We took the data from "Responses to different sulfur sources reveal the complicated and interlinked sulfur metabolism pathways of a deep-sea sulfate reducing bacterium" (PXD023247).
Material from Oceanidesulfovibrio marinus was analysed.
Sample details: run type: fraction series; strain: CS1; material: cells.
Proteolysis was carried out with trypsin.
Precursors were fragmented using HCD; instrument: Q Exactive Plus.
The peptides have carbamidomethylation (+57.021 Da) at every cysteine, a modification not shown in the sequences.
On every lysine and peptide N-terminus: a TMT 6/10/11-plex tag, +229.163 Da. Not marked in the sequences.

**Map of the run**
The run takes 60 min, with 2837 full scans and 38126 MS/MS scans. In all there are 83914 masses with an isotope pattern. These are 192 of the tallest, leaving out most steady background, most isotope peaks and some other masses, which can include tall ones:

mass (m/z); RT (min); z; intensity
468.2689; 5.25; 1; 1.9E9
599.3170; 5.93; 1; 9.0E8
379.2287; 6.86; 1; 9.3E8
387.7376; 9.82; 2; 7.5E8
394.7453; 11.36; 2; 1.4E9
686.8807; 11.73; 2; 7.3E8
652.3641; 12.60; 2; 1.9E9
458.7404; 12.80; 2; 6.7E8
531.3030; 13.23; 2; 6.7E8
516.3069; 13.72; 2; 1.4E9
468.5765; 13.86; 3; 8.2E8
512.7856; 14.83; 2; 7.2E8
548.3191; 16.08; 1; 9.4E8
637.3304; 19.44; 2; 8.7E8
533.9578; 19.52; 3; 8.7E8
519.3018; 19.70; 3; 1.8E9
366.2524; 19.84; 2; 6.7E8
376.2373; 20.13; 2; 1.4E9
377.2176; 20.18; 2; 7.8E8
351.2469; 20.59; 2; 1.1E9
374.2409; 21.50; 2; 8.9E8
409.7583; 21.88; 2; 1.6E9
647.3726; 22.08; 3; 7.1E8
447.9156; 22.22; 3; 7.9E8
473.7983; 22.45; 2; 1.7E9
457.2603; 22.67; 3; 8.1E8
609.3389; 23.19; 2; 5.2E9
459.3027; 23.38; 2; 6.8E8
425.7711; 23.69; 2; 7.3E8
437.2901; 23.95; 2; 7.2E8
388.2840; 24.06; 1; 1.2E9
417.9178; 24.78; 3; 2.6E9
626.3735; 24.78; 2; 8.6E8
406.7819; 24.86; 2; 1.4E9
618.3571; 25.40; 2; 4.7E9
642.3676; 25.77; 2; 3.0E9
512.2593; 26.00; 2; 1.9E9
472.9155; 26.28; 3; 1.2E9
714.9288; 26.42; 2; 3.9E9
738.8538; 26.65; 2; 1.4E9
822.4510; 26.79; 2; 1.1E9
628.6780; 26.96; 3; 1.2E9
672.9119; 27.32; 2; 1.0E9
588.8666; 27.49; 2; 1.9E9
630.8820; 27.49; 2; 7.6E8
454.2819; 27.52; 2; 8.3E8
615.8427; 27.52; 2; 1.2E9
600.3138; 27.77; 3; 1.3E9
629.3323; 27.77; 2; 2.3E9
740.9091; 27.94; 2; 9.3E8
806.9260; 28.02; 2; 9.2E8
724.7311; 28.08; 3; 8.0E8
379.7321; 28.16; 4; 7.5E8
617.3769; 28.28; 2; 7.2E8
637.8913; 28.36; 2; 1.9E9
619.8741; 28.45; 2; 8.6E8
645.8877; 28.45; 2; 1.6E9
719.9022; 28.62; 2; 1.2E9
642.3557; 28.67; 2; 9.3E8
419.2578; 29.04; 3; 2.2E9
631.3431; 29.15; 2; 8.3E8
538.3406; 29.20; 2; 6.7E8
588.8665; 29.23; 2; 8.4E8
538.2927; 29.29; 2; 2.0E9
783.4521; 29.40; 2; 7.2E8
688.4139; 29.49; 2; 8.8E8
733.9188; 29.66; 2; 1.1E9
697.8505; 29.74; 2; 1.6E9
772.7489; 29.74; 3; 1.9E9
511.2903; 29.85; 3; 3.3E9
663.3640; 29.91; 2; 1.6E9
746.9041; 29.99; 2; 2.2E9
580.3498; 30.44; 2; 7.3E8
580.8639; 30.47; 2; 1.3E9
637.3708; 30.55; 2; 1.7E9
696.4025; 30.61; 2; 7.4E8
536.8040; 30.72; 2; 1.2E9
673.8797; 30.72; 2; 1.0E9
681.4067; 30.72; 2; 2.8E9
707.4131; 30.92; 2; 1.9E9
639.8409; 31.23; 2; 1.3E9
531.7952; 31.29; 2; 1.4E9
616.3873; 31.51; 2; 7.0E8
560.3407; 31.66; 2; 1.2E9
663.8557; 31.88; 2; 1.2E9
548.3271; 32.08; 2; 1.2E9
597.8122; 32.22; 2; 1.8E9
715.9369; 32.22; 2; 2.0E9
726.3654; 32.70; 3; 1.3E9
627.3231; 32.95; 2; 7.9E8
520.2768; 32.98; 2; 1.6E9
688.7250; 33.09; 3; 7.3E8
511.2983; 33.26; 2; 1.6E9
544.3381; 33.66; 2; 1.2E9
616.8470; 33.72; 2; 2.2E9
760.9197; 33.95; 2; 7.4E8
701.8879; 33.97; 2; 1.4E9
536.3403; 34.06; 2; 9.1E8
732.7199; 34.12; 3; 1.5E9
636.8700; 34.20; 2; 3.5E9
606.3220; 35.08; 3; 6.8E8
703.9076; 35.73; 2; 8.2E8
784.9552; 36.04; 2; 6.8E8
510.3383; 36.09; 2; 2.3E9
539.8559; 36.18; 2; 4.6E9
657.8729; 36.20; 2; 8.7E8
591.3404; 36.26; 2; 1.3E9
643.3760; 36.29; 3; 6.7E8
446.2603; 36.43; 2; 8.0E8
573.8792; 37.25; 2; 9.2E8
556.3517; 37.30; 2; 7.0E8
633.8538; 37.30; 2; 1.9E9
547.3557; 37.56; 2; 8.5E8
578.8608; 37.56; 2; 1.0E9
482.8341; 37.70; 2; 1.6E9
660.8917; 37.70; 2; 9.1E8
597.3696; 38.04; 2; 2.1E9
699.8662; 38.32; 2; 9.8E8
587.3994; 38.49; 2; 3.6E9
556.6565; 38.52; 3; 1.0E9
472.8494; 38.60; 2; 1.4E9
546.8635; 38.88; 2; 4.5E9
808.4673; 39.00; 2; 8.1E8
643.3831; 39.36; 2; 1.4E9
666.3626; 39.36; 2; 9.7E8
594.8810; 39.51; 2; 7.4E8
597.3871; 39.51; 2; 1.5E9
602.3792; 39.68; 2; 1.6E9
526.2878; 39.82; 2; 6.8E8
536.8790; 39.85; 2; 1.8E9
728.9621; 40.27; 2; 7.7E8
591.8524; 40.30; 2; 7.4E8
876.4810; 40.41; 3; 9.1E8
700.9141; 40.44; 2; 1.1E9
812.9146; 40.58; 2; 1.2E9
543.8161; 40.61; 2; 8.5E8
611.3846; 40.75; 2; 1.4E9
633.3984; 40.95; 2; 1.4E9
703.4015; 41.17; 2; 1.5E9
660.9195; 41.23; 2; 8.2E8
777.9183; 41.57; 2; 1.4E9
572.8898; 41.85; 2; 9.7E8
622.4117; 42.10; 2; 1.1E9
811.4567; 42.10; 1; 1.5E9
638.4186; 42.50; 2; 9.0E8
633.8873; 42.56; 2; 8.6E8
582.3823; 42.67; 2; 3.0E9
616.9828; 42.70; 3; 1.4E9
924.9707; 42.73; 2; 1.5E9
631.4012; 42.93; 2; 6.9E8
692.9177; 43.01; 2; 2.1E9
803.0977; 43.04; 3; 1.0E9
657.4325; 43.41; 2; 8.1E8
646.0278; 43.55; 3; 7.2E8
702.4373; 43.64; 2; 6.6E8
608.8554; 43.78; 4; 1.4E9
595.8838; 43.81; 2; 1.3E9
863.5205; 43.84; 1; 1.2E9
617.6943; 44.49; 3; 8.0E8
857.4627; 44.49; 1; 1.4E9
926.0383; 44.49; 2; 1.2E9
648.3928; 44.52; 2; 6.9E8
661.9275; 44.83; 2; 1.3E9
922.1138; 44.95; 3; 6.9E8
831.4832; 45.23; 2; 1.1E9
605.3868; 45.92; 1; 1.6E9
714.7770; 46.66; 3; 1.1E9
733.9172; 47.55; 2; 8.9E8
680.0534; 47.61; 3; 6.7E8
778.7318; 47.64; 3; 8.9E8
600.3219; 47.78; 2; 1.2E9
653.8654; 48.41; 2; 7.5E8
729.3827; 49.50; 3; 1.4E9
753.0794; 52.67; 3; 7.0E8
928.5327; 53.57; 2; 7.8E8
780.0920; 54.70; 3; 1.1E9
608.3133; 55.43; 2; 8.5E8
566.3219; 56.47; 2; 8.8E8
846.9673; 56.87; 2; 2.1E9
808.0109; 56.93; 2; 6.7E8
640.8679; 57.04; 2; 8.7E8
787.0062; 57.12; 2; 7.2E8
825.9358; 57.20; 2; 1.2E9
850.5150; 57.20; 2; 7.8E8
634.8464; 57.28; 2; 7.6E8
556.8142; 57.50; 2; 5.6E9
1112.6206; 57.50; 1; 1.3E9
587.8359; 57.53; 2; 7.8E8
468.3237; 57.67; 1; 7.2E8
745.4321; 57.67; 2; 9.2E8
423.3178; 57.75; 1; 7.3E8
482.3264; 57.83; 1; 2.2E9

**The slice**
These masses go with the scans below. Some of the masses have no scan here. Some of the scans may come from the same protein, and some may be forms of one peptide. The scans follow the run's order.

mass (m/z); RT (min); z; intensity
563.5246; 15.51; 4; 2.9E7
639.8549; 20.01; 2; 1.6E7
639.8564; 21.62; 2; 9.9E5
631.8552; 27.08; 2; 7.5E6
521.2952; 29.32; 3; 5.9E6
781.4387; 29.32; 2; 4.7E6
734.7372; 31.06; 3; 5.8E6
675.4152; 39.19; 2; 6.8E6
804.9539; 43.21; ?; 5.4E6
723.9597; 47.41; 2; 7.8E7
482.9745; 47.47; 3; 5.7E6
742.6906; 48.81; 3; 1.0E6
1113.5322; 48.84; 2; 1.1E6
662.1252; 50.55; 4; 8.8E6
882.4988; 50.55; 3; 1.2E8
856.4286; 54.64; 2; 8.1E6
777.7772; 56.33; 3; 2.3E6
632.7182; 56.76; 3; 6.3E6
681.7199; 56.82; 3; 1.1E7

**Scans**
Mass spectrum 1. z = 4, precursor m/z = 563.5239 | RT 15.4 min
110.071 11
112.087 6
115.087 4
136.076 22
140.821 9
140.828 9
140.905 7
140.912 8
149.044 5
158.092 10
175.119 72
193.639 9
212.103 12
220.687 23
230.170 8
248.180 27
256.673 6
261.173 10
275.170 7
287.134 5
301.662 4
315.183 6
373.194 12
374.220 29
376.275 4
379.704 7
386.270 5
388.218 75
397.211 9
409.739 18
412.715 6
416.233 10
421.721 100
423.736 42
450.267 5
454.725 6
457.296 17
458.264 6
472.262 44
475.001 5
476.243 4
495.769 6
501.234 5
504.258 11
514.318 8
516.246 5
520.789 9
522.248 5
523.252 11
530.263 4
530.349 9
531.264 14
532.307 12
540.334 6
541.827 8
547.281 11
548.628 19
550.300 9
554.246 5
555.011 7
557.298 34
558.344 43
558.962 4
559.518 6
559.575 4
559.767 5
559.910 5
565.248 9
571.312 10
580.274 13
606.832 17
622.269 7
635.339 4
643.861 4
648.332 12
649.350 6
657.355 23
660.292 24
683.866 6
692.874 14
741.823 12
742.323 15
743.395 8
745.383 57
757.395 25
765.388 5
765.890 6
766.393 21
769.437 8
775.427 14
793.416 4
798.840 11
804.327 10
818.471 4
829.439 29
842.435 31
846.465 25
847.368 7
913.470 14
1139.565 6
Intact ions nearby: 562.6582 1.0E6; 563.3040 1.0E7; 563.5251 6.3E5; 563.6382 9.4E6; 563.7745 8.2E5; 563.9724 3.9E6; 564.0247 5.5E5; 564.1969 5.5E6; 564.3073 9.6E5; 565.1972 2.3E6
Fragment ions: nothing assigned
Proposed sequence: not identified
Several fragments fit a peptide of similar m/z: RYPEAPPTATAER, charge 3, m/z 563.30; its peaks: y1+ 175.119, y4+ 476.243, y5+ 547.281, y6+ 648.332, y7+ 745.383, b4+ 775.427, y8+ 842.435, b5+ 846.465, y9+ 913.470, y11+ 1139.565

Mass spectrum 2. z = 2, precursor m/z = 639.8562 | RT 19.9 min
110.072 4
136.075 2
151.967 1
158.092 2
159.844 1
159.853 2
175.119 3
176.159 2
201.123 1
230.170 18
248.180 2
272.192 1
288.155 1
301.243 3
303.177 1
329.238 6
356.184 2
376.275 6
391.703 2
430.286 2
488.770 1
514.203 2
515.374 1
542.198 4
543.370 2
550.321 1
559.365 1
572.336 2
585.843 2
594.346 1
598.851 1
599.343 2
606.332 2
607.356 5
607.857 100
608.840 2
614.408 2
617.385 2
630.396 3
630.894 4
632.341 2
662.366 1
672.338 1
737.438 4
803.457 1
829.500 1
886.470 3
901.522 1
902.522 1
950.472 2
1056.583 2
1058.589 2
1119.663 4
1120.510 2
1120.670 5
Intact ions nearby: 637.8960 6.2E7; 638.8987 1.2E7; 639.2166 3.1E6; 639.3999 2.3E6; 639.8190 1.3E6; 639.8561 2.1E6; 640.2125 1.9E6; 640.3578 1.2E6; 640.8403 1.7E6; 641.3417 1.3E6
Fragment ions: {"175.119": "y1+", "303.177": "y3+", "950.472": "y9+", "329.238": "b1+", "430.286": "b2+", "543.370": "b3+", "614.408": "b4+", "829.500": "b6+", "158.092": "y1-NH3+", "672.338": "y7-CH4SO+", "886.470": "y9-CH4SO+", "301.243": "a1+", "515.374": "a3+", "607.857": "parent-CH4SO++", "230.170": "intact tag"}
Proposed sequence: VTIATNM[+15.9949]AGR, probability 0.90
Protein: Protein translocase subunit SecA (secA, A0A6P1ZP92)

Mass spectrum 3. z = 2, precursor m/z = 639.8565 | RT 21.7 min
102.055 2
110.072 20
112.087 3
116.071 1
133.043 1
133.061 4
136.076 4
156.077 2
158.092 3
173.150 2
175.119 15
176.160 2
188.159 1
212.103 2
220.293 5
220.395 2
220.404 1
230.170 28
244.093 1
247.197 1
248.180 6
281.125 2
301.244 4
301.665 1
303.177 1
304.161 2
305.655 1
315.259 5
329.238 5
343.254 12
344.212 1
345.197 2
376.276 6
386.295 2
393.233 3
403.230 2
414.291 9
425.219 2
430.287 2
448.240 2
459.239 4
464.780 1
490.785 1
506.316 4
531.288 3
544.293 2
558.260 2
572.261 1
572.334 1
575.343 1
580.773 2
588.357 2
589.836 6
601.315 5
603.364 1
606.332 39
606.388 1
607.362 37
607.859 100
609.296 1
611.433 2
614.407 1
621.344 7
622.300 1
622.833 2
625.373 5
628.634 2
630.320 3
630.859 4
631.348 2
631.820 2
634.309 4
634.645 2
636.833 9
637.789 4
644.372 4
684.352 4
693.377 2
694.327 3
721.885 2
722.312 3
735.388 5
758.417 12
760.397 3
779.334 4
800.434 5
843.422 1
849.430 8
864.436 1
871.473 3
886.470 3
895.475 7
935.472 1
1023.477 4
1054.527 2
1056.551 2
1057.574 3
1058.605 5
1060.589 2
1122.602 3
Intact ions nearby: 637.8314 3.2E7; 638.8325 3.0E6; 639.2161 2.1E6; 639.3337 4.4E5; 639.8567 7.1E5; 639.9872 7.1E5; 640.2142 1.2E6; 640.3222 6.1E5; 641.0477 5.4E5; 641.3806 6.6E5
The same precursor as scan 2, but 2 min later. Recurring here: scan 2's b1+, b2+, b4+, y1+ and y3+.
Fragment ions: {"175.119": "y1+", "303.177": "y3+", "849.430": "y8+", "425.219": "y8++", "329.238": "b1+", "430.287": "b2+", "614.407": "b4+", "158.092": "y1-NH3+", "886.470": "y9-CH4SO+", "301.244": "a1+", "607.859": "parent-CH4SO++", "631.348": "parent-NH3++", "112.087": "imm. R-NH3", "230.170": "intact tag"}
Proposed sequence: VTIATNM[+15.9949]AGR, probability 0.90
Protein: Protein translocase subunit SecA (secA, A0A6P1ZP92)

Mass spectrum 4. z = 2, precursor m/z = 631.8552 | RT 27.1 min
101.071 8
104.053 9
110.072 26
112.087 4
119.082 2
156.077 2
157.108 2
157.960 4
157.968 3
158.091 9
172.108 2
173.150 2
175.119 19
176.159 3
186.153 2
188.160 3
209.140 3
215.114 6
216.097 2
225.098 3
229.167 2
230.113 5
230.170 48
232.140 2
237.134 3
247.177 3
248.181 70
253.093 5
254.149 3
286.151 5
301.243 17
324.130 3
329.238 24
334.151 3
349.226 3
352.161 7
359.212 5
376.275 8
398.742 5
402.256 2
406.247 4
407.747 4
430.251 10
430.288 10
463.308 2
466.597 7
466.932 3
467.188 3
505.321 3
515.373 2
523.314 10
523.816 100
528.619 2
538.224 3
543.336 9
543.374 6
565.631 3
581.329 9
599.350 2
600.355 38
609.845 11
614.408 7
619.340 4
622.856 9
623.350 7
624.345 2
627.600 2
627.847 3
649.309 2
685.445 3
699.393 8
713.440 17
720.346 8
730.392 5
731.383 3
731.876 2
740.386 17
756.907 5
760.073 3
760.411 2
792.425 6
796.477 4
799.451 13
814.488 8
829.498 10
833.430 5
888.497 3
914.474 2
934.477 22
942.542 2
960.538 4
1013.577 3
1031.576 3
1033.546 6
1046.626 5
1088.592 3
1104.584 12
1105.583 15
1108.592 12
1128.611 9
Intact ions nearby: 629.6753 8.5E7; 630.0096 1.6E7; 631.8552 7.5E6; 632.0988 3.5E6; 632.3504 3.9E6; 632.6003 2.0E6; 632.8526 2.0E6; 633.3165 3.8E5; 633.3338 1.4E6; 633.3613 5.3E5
Compared with scan 2, the neutral mass is about 16.00 Da lighter. The peaks in common include scan 2's b1+, b2+, b3+, b4+, b6+ and y1+. Moved by the same mass: scan 2's y9+ to 934.477.
Fragment ions: {"175.119": "y1+", "232.140": "y2+", "649.309": "y6+", "720.346": "y7+", "833.430": "y8+", "934.477": "y9+", "329.238": "b1+", "430.288": "b2+", "543.374": "b3+", "614.408": "b4+", "829.498": "b6+", "960.538": "b7+", "1031.576": "b8+", "1088.592": "b9+", "157.108": "y1-H2O+", "158.091": "y1-NH3+", "215.114": "y2-NH3+", "286.151": "y3-NH3+", "352.161": "y7-NH3++", "301.243": "a1+", "515.373": "a3+", "622.856": "parent-H2O++", "623.350": "parent-NH3++", "104.053": "imm. M", "112.087": "imm. R-NH3", "230.170": "intact tag"}
Proposed sequence: VTIATNMAGR, probability 0.90
Protein: Protein translocase subunit SecA (secA, A0A6P1ZP92)

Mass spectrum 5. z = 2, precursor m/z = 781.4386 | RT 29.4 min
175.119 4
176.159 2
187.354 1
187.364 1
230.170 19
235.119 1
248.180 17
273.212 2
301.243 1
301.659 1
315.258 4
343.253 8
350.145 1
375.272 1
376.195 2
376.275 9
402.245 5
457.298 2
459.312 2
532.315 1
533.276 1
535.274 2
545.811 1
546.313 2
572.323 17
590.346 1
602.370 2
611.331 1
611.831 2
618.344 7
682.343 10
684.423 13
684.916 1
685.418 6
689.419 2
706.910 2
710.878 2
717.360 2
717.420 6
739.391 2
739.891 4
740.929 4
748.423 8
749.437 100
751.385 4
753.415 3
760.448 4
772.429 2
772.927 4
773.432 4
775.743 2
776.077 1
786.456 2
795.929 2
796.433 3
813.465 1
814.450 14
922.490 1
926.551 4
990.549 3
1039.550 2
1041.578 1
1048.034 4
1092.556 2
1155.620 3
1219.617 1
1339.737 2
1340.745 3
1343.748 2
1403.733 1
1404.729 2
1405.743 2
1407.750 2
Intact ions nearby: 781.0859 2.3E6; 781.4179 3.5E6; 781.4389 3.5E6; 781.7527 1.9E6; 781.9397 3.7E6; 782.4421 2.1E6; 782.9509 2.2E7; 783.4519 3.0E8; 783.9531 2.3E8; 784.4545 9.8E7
Fragment ions: {"376.275": "y1+", "748.423": "y4+", "990.549": "y6+", "1219.617": "y8+", "343.253": "b1+", "457.298": "b2+", "572.323": "b3+", "814.450": "b5+", "1039.550": "b7+", "459.312": "y2-CH4SO+", "684.423": "y4-CH4SO+", "813.465": "y5-CH4SO+", "926.551": "y6-CH4SO+", "1041.578": "y7-CH4SO+", "1155.620": "y8-CH4SO+", "796.433": "b5-H2O+", "315.258": "a1+", "786.456": "a5+", "749.437": "parent-CH4SO++", "772.429": "parent-H2O++", "772.927": "parent-NH3++", "230.170": "intact tag", "773.432": "parent-NH3++ M+1"}
Proposed sequence: INDLEPQM[+15.9949]K, probability 0.99
Protein: Protein translocase subunit SecA (secA, A0A6P1ZP92)

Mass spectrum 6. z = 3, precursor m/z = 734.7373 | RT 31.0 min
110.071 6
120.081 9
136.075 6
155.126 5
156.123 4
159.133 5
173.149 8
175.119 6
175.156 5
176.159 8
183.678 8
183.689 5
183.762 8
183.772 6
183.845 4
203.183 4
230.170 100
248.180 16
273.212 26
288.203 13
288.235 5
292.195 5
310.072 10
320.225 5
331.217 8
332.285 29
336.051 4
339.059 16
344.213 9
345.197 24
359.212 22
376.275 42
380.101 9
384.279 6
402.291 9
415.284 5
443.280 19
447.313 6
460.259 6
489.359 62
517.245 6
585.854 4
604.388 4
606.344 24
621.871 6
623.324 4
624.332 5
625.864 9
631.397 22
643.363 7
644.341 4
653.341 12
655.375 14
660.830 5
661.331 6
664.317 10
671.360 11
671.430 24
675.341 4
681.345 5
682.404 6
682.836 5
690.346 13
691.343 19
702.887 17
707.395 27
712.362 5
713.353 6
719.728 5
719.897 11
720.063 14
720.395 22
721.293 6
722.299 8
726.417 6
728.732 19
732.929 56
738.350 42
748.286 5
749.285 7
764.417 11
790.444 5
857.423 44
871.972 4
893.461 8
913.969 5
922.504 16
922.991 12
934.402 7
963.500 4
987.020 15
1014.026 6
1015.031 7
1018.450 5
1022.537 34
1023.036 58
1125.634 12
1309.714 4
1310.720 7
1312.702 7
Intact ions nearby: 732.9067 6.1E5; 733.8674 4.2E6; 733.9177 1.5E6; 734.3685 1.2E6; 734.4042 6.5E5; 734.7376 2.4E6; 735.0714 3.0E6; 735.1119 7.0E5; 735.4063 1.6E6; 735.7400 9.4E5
Fragment ions: {"376.275": "y1+", "489.359": "y2+", "604.388": "y3+", "764.417": "y4+", "893.461": "y5+", "625.864": "y6++", "682.404": "y7++", "732.929": "y8++", "790.444": "y9++", "871.972": "y10++", "922.504": "y11++", "359.212": "b1+", "460.259": "b2+", "623.324": "b3+", "738.350": "b4+", "655.375": "b7++", "719.897": "b8++", "857.423": "b10++", "913.969": "b11++", "331.217": "a1+", "728.732": "parent-H2O+++", "136.075": "imm. Y", "230.170": "intact tag"}
Proposed sequence: ETYDTLKECDLK, probability 0.99
Protein: Glycerophosphoryl diester phosphodiesterase (DQK91_15225, A0A6P1ZHH1)

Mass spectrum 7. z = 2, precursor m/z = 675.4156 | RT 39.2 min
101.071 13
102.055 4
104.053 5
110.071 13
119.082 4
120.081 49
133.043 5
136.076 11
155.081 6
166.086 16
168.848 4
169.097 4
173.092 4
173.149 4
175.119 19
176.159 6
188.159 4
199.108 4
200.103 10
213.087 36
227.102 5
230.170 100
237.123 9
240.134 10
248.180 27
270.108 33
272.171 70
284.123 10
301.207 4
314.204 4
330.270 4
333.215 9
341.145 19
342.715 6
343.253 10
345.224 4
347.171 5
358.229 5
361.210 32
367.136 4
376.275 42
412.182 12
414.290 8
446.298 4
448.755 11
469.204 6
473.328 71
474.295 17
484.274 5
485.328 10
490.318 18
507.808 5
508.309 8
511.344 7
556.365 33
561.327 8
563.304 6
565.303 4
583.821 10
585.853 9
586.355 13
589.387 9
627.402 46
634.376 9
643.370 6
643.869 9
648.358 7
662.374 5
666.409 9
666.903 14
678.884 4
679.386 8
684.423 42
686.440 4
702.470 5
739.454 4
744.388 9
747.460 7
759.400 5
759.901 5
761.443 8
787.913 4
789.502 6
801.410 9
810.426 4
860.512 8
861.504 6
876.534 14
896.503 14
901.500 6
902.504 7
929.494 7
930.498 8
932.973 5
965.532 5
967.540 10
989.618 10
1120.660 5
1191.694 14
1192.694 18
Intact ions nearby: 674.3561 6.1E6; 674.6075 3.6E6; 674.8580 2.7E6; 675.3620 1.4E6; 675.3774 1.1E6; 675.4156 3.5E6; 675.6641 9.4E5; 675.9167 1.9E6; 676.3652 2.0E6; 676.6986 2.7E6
Fragment ions: {"376.275": "y1+", "490.318": "y2+", "589.387": "y3+", "702.470": "y4+", "789.502": "y5+", "876.534": "y6+", "989.618": "y7+", "361.210": "b1+", "474.295": "b2+", "561.327": "b3+", "648.358": "b4+", "761.443": "b5+", "860.512": "b6+", "333.215": "a1+", "446.298": "a2+", "666.409": "parent-H2O++", "666.903": "parent-NH3++", "104.053": "imm. M", "230.170": "intact tag"}
Proposed sequence: MISSLVNK, probability 0.99
Protein: Protein translocase subunit SecA (secA, A0A6P1ZP92)

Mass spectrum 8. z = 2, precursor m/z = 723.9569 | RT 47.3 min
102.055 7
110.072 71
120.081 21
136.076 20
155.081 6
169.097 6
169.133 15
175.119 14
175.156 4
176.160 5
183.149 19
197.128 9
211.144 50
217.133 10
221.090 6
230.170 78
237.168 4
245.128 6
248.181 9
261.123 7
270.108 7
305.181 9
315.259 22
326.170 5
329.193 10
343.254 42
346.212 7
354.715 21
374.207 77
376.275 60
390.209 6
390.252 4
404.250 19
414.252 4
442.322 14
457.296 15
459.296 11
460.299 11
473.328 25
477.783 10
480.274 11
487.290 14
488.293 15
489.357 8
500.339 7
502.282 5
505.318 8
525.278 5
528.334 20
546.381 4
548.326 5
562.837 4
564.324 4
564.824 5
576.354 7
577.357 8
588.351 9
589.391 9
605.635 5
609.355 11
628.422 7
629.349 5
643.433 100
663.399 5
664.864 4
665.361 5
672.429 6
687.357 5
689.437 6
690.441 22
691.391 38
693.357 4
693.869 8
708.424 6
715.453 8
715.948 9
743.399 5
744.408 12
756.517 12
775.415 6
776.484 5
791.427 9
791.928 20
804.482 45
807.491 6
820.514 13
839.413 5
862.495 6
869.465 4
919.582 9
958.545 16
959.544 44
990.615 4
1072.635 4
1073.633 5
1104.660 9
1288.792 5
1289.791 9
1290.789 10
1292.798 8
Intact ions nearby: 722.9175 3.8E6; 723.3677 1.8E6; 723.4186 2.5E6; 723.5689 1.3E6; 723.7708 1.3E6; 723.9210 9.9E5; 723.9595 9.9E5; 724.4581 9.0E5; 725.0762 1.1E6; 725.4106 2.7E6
Fragment ions: {"376.275": "y1+", "489.357": "y2+", "546.381": "y3+", "643.433": "y4+", "756.517": "y5+", "919.582": "y6+", "990.615": "y7+", "1104.660": "y8+", "343.254": "b1+", "457.296": "b2+", "528.334": "b3+", "691.391": "b4+", "804.482": "b5+", "315.259": "a1+", "500.339": "a3+", "663.399": "a4+", "776.484": "a5+", "374.207": "internal YIP", "136.076": "imm. Y", "230.170": "intact tag"}
Proposed sequence: INAYIPGLK, probability 0.99
Protein: Protein translocase subunit SecA (secA, A0A6P1ZP92)

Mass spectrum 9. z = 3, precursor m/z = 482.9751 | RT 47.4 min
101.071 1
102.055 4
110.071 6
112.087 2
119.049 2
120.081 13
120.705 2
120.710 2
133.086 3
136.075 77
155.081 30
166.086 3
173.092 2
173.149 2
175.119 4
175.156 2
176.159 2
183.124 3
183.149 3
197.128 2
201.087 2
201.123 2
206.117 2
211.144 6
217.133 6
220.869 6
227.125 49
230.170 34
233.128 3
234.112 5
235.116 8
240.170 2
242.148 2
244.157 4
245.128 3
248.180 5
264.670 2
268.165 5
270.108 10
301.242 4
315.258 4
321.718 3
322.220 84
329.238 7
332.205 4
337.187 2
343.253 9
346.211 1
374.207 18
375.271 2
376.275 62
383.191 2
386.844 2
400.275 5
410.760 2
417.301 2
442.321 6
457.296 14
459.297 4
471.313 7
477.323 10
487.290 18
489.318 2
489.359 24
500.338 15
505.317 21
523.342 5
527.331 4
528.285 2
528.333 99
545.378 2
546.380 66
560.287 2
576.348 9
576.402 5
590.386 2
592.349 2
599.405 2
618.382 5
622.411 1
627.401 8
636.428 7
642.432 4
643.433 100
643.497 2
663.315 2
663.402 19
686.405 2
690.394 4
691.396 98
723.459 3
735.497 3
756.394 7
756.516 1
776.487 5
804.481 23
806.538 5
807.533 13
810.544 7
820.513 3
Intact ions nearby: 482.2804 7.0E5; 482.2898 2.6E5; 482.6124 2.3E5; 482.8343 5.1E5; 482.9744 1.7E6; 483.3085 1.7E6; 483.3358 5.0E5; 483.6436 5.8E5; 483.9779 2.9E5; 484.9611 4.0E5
Same neutral mass as scan 8, at another charge and at about the same time. Recurring here: that scan's b3+, b4+, b5+, y1+, y2+, y3+, y4+ and y5+.
Fragment ions: {"376.275": "y1+", "489.359": "y2+", "546.380": "y3+", "643.433": "y4+", "322.220": "y4++", "756.516": "y5+", "343.253": "b1+", "457.296": "b2+", "528.333": "b3+", "691.396": "b4+", "804.481": "b5+", "315.258": "a1+", "500.338": "a3+", "663.402": "a4+", "776.487": "a5+", "155.081": "internal PG", "183.149": "internal IP-CO", "211.144": "internal IP", "268.165": "internal IPG", "374.207": "internal YIP", "136.075": "imm. Y", "230.170": "intact tag"}
Proposed sequence: INAYIPGLK, probability 0.99
Protein: Protein translocase subunit SecA (secA, A0A6P1ZP92)

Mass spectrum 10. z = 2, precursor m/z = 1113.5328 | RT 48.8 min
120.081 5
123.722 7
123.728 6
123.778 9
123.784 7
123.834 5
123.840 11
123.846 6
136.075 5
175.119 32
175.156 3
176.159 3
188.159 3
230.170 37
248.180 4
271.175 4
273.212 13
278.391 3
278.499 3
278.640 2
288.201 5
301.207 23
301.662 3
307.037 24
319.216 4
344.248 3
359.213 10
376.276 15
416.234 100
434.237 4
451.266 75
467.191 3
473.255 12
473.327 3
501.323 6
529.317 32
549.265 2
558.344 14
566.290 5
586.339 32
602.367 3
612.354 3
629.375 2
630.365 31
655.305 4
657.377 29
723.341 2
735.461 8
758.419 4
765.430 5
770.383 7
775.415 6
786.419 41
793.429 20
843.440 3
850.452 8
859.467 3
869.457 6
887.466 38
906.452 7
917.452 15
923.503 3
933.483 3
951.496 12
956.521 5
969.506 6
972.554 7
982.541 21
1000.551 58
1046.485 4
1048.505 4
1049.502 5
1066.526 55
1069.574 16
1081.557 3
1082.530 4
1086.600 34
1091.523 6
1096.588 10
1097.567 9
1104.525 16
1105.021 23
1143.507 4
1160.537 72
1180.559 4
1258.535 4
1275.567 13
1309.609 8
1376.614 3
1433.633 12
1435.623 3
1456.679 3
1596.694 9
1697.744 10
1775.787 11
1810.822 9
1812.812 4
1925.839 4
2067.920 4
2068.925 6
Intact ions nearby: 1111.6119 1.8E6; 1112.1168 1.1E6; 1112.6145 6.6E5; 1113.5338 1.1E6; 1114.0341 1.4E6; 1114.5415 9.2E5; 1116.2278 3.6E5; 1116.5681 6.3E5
Fragment ions: {"175.119": "y1+", "288.201": "y2+", "451.266": "y3+", "566.290": "y4+", "770.383": "y6+", "917.452": "y7+", "1046.485": "y8+", "1160.537": "y9+", "1275.567": "y10+", "1376.614": "y11+", "1433.633": "y12+", "1596.694": "y13+", "1697.744": "y14+", "1810.822": "y15+", "1925.839": "y16+", "301.207": "b1+", "416.234": "b2+", "529.317": "b3+", "630.365": "b4+", "793.429": "b5+", "850.452": "b6+", "951.496": "b7+", "1066.526": "b8+", "1180.559": "b9+", "1309.609": "b10+", "1456.679": "b11+", "1775.787": "b14+", "271.175": "y2-NH3+", "434.237": "y3-NH3+", "549.265": "y4-NH3+", "1143.507": "y9-NH3+", "1258.535": "y10-NH3+", "612.354": "b4-H2O+", "775.415": "b5-H2O+", "933.483": "b7-H2O+", "1048.505": "b8-H2O+", "1049.502": "b8-NH3+", "273.212": "a1+", "501.323": "a3+", "602.367": "a4+", "765.430": "a5+", "923.503": "a7+", "1104.525": "parent-H2O++", "1105.021": "parent-NH3++", "467.191": "internal FGFD", "120.081": "imm. F", "136.075": "imm. Y", "230.170": "intact tag"}
Proposed sequence: ADITYGTN[+0.9840]NEFGFDYLR, probability 0.99
Protein: Protein translocase subunit SecA (secA, A0A6P1ZP92)

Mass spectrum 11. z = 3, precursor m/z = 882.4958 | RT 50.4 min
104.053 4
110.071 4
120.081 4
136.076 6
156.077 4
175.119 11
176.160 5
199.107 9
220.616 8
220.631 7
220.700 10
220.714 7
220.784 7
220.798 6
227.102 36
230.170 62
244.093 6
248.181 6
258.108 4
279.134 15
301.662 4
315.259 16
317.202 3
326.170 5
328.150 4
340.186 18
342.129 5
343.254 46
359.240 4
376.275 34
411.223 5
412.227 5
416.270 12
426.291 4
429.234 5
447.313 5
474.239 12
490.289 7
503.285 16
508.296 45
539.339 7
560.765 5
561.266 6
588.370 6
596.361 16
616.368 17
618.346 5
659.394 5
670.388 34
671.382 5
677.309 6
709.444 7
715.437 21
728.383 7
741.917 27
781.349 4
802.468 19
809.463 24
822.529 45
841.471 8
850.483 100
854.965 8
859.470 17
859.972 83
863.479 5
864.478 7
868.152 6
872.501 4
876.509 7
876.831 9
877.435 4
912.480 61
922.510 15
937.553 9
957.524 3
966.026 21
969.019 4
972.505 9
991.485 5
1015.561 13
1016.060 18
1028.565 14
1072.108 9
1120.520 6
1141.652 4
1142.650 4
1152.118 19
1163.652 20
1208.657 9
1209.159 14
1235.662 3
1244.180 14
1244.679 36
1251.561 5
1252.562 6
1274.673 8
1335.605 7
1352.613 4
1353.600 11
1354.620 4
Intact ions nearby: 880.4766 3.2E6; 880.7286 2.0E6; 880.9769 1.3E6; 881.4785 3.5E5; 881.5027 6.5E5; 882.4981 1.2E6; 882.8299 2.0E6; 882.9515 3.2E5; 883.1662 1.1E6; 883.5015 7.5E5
Fragment ions: {"376.275": "y1+", "539.339": "y2+", "596.361": "y3+", "709.444": "y4+", "822.529": "y5+", "937.553": "y6+", "1163.652": "y8+", "809.463": "y12++", "922.510": "y14++", "966.026": "y15++", "1015.561": "y16++", "1072.108": "y17++", "1152.118": "y18++", "343.254": "b1+", "503.285": "b2+", "616.368": "b3+", "715.437": "b4+", "802.468": "b5+", "1028.565": "b7+", "1141.652": "b8+", "741.917": "b11++", "854.965": "b13++", "912.480": "b14++", "969.019": "b15++", "315.259": "a1+", "588.370": "a3+", "340.186": "internal PEL", "342.129": "internal PED", "136.076": "imm. Y", "230.170": "intact tag", "1016.060": "y16++ M+1", "1142.650": "b8+ M+1"}
Proposed sequence: LCLVSPELQGRPEDILGYK, probability 0.99
Protein: Glycerophosphoryl diester phosphodiesterase (DQK91_15225, A0A6P1ZHH1)

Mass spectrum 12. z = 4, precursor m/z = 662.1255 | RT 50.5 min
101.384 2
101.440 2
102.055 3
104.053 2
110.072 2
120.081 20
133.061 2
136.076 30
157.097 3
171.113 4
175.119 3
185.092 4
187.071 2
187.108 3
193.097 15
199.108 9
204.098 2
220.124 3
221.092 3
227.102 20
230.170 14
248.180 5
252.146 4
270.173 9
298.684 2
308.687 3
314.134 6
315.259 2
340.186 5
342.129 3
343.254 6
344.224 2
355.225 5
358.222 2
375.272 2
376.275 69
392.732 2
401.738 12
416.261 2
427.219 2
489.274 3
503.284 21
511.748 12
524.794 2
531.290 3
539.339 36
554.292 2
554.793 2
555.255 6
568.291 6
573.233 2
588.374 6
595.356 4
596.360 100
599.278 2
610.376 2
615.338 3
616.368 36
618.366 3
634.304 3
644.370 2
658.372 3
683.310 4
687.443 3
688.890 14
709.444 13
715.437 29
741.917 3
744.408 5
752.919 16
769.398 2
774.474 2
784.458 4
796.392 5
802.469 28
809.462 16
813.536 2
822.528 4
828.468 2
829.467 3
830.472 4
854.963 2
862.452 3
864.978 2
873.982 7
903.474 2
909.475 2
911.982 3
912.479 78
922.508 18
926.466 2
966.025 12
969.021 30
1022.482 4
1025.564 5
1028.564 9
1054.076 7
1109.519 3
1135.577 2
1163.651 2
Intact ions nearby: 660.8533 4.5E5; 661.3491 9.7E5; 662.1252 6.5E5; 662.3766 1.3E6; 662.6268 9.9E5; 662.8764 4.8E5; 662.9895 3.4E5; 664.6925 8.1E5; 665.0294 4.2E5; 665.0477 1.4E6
The same neutral mass as scan 11, in a different charge state and at about the same time. Recurring here: scan 11's y2+, y3+, y4+, y5+, y8+, y12++, y14++ and y15++.
Fragment ions: {"376.275": "y1+", "539.339": "y2+", "270.173": "y2++", "596.360": "y3+", "298.684": "y3++", "709.444": "y4+", "355.225": "y4++", "822.528": "y5+", "1163.651": "y8+", "688.890": "y10++", "752.919": "y11++", "809.462": "y12++", "873.982": "y13++", "922.508": "y14++", "615.338": "y14+++", "966.025": "y15++", "343.254": "b1+", "503.284": "b2+", "616.368": "b3+", "715.437": "b4+", "802.469": "b5+", "1028.564": "b7+", "741.917": "b11++", "854.963": "b13++", "912.479": "b14++", "969.021": "b15++", "1025.564": "b16++", "1054.076": "b17++", "524.794": "y7-H2O++", "744.408": "y11-NH3++", "864.978": "y13-H2O++", "784.458": "b5-H2O+", "903.474": "b14-H2O++", "315.259": "a1+", "588.374": "a3+", "687.443": "a4+", "774.474": "a5+", "157.097": "internal SP-CO", "171.113": "internal LG", "185.092": "internal SP", "187.108": "internal VS", "193.097": "internal GY-CO", "199.108": "internal PE-CO", "221.092": "internal GY", "227.102": "internal PE", "314.134": "internal SPE", "340.186": "internal PEL", "342.129": "internal PED", "427.219": "internal SPEL", "102.055": "imm. E", "136.076": "imm. Y", "230.170": "intact tag"}
Proposed sequence: LCLVSPELQGRPEDILGYK, probability 0.99
Protein: Glycerophosphoryl diester phosphodiesterase (DQK91_15225, A0A6P1ZHH1)

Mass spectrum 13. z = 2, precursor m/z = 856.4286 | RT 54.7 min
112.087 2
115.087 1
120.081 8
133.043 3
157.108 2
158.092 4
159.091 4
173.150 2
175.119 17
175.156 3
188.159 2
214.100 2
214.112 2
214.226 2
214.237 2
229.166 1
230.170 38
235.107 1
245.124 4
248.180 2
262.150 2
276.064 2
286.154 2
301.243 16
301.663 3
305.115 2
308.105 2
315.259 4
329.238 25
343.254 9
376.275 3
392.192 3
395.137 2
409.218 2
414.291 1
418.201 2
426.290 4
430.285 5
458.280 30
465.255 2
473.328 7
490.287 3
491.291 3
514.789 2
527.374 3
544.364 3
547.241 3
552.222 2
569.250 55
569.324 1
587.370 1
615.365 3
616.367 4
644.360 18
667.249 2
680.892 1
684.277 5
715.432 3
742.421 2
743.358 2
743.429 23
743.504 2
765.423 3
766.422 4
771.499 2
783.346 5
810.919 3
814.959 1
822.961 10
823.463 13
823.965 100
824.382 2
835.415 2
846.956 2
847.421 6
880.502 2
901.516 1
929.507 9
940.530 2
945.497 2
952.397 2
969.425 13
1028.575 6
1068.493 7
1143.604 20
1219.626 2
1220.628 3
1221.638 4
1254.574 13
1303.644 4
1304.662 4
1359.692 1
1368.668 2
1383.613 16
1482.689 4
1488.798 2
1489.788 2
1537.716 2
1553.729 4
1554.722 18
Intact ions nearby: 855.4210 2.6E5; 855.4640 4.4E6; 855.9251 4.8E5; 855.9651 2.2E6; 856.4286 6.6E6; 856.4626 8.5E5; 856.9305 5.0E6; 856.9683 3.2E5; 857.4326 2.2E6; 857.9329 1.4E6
Fragment ions: {"175.119": "y1+", "262.150": "y2+", "409.218": "y3+", "569.250": "y4+", "684.277": "y5+", "783.346": "y6+", "969.425": "y7+", "1068.493": "y8+", "1254.574": "y9+", "1383.613": "y10+", "329.238": "b1+", "458.280": "b2+", "644.360": "b3+", "743.429": "b4+", "929.507": "b5+", "1028.575": "b6+", "1143.604": "b7+", "1303.644": "b8+", "157.108": "y1-H2O+", "158.092": "y1-NH3+", "245.124": "y2-NH3+", "392.192": "y3-NH3+", "552.222": "y4-NH3+", "667.249": "y5-NH3+", "952.397": "y7-NH3+", "301.243": "a1+", "430.285": "a2+", "616.367": "a3+", "715.432": "a4+", "901.516": "a5+", "847.421": "parent-H2O++", "235.107": "internal FS", "276.064": "internal DC", "286.154": "internal WV", "308.105": "internal CF", "395.137": "internal CFS", "112.087": "imm. R-NH3", "120.081": "imm. F", "133.043": "imm. C(cam)", "159.091": "imm. W", "230.170": "intact tag"}
Proposed sequence: VEWVWVDCFSR, probability 0.99
Protein: Glycerophosphoryl diester phosphodiesterase (DQK91_15225, A0A6P1ZHH1)

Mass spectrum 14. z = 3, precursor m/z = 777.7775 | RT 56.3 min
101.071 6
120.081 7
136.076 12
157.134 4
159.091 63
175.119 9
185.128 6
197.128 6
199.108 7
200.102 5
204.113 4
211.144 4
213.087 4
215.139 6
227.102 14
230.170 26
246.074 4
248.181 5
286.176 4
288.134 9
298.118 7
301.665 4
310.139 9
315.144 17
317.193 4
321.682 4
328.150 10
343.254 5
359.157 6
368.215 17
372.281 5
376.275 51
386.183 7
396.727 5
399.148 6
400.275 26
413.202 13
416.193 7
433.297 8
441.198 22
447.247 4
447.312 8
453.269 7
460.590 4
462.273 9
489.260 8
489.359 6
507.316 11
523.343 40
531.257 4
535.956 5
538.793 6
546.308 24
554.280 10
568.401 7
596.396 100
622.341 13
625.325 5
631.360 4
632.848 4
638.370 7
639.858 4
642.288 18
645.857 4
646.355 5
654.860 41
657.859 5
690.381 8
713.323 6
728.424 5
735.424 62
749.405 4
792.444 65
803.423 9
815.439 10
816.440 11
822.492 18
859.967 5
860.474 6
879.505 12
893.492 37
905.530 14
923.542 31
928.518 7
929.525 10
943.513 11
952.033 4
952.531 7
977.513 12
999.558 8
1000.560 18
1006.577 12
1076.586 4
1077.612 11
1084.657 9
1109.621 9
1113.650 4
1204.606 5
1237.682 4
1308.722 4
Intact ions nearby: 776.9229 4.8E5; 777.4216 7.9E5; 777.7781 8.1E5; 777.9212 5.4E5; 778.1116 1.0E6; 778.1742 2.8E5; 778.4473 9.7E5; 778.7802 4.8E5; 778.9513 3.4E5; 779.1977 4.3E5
Fragment ions: nothing assigned
Proposed sequence: none found

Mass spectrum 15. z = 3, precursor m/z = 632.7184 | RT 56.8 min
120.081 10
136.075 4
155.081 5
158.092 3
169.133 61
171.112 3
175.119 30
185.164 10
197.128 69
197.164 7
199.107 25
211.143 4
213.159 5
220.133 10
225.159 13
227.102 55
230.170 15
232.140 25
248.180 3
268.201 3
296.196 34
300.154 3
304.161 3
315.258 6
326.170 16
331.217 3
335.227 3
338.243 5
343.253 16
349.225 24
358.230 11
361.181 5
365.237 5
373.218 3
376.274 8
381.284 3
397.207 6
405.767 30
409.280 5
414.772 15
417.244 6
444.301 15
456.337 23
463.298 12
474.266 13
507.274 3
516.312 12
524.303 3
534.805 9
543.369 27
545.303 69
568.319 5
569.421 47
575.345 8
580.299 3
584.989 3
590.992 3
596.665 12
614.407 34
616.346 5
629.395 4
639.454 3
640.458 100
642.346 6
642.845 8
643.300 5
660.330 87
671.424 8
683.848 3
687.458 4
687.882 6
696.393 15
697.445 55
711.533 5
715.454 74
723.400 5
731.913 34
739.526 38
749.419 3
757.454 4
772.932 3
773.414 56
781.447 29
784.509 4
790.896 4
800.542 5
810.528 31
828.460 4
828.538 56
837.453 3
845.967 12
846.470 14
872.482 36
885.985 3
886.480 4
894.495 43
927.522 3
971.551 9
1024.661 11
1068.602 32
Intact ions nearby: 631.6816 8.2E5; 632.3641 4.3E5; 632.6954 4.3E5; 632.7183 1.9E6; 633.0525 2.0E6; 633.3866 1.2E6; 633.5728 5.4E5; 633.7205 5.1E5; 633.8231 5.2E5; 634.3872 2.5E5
Fragment ions: {"175.119": "y1+", "232.140": "y2+", "361.181": "y3+", "474.266": "y4+", "545.303": "y5+", "660.330": "y6+", "773.414": "y7+", "872.482": "y8+", "971.551": "y9+", "1068.602": "y10+", "534.805": "y10++", "331.217": "b1+", "444.301": "b2+", "543.369": "b3+", "614.407": "b4+", "715.454": "b5+", "828.538": "b6+", "1024.661": "b8+", "158.092": "y1-NH3+", "643.300": "y6-NH3+", "697.445": "b5-H2O+", "810.528": "b6-H2O+", "687.458": "a5+", "800.542": "a6+", "169.133": "internal PV-CO", "171.112": "internal VA", "185.164": "internal LV-CO", "197.128": "internal PV", "211.143": "internal LP", "213.159": "internal LV", "296.196": "internal PVV", "300.154": "internal LN[+0.9840]A", "409.280": "internal LPVV", "524.303": "internal PVVLN[+0.9840]", "230.170": "intact tag"}
Proposed sequence: TLVATLPVVLN[+0.9840]ALEGR, probability 0.99
Protein: Protein translocase subunit SecA (secA, A0A6P1ZP92)

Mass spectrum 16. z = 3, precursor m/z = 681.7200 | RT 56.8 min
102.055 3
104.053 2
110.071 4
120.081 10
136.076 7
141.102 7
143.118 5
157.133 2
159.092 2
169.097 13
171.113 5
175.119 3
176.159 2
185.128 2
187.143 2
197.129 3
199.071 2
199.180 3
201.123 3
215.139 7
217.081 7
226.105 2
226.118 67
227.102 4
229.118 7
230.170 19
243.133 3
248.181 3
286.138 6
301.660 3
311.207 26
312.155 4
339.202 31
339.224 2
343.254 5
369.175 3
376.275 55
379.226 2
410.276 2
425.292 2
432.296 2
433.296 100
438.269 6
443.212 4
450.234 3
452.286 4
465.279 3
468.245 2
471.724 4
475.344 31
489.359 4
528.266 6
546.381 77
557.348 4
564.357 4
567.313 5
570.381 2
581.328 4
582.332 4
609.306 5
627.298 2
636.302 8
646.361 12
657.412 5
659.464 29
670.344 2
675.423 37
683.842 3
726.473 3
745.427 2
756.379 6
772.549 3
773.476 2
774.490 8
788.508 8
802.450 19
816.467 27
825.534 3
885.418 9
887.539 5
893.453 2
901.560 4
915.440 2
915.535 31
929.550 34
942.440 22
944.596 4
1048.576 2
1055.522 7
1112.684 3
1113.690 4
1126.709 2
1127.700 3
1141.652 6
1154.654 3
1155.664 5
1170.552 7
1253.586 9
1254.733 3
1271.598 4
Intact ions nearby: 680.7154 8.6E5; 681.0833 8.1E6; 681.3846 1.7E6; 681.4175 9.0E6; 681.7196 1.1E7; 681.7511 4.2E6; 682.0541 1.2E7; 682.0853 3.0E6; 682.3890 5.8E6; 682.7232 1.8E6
Fragment ions: {"376.275": "y1+", "475.344": "y2+", "546.381": "y3+", "659.464": "y4+", "772.549": "y5+", "609.306": "b3+", "756.379": "b4+", "885.418": "b5+", "942.440": "b6+", "1055.522": "b7+", "1170.552": "b8+", "1271.598": "b9+", "1253.586": "b9-H2O+", "286.138": "internal GLD", "102.055": "imm. E", "120.081": "imm. F", "136.076": "imm. Y", "230.170": "intact tag"}
Proposed sequence: YSEFEGLDTILAVK, probability 0.99
Protein: Glycerophosphoryl diester phosphodiesterase (DQK91_15225, A0A6P1ZHH1)

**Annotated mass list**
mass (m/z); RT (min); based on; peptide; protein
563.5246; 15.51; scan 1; not assigned; -
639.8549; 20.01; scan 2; VTIATNM[+15.9949]AGR; secA
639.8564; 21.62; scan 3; VTIATNM[+15.9949]AGR; secA
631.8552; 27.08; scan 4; VTIATNMAGR; secA
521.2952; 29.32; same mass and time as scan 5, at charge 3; INDLEPQM[+15.9949]K; secA
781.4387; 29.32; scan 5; INDLEPQM[+15.9949]K; secA
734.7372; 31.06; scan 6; ETYDTLKECDLK; Glycerophosphoryl diester phosphodiesterase (A0A6P1ZHH1)
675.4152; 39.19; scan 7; MISSLVNK; secA
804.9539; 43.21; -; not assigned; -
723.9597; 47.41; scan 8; INAYIPGLK; secA
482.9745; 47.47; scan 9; INAYIPGLK; secA
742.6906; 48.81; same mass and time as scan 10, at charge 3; ADITYGTN[+0.9840]NEFGFDYLR; secA
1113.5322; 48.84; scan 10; ADITYGTN[+0.9840]NEFGFDYLR; secA
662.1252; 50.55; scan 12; LCLVSPELQGRPEDILGYK; Glycerophosphoryl diester phosphodiesterase (A0A6P1ZHH1)
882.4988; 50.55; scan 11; LCLVSPELQGRPEDILGYK; Glycerophosphoryl diester phosphodiesterase (A0A6P1ZHH1)
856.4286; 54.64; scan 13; VEWVWVDCFSR; Glycerophosphoryl diester phosphodiesterase (A0A6P1ZHH1)
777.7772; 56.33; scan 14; not assigned; -
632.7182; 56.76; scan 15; TLVATLPVVLN[+0.9840]ALEGR; secA
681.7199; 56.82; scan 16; YSEFEGLDTILAVK; Glycerophosphoryl diester phosphodiesterase (A0A6P1ZHH1)

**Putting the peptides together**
- Scans 2, 3, 4, 5, 7, 8, 9, 10 and 15: 6 peptides of Protein translocase subunit SecA (secA, A0A6P1ZP92). These scans cover residues 1-8, 28-36, 109-124, 172-188, 239-247 and 482-491 of its 839 residues.
- Scans 6, 11, 12, 13 and 16: 4 peptides of Glycerophosphoryl diester phosphodiesterase (DQK91_15225, A0A6P1ZHH1). These scans cover residues 110-123, 126-136 and 142-172 of its 200 residues.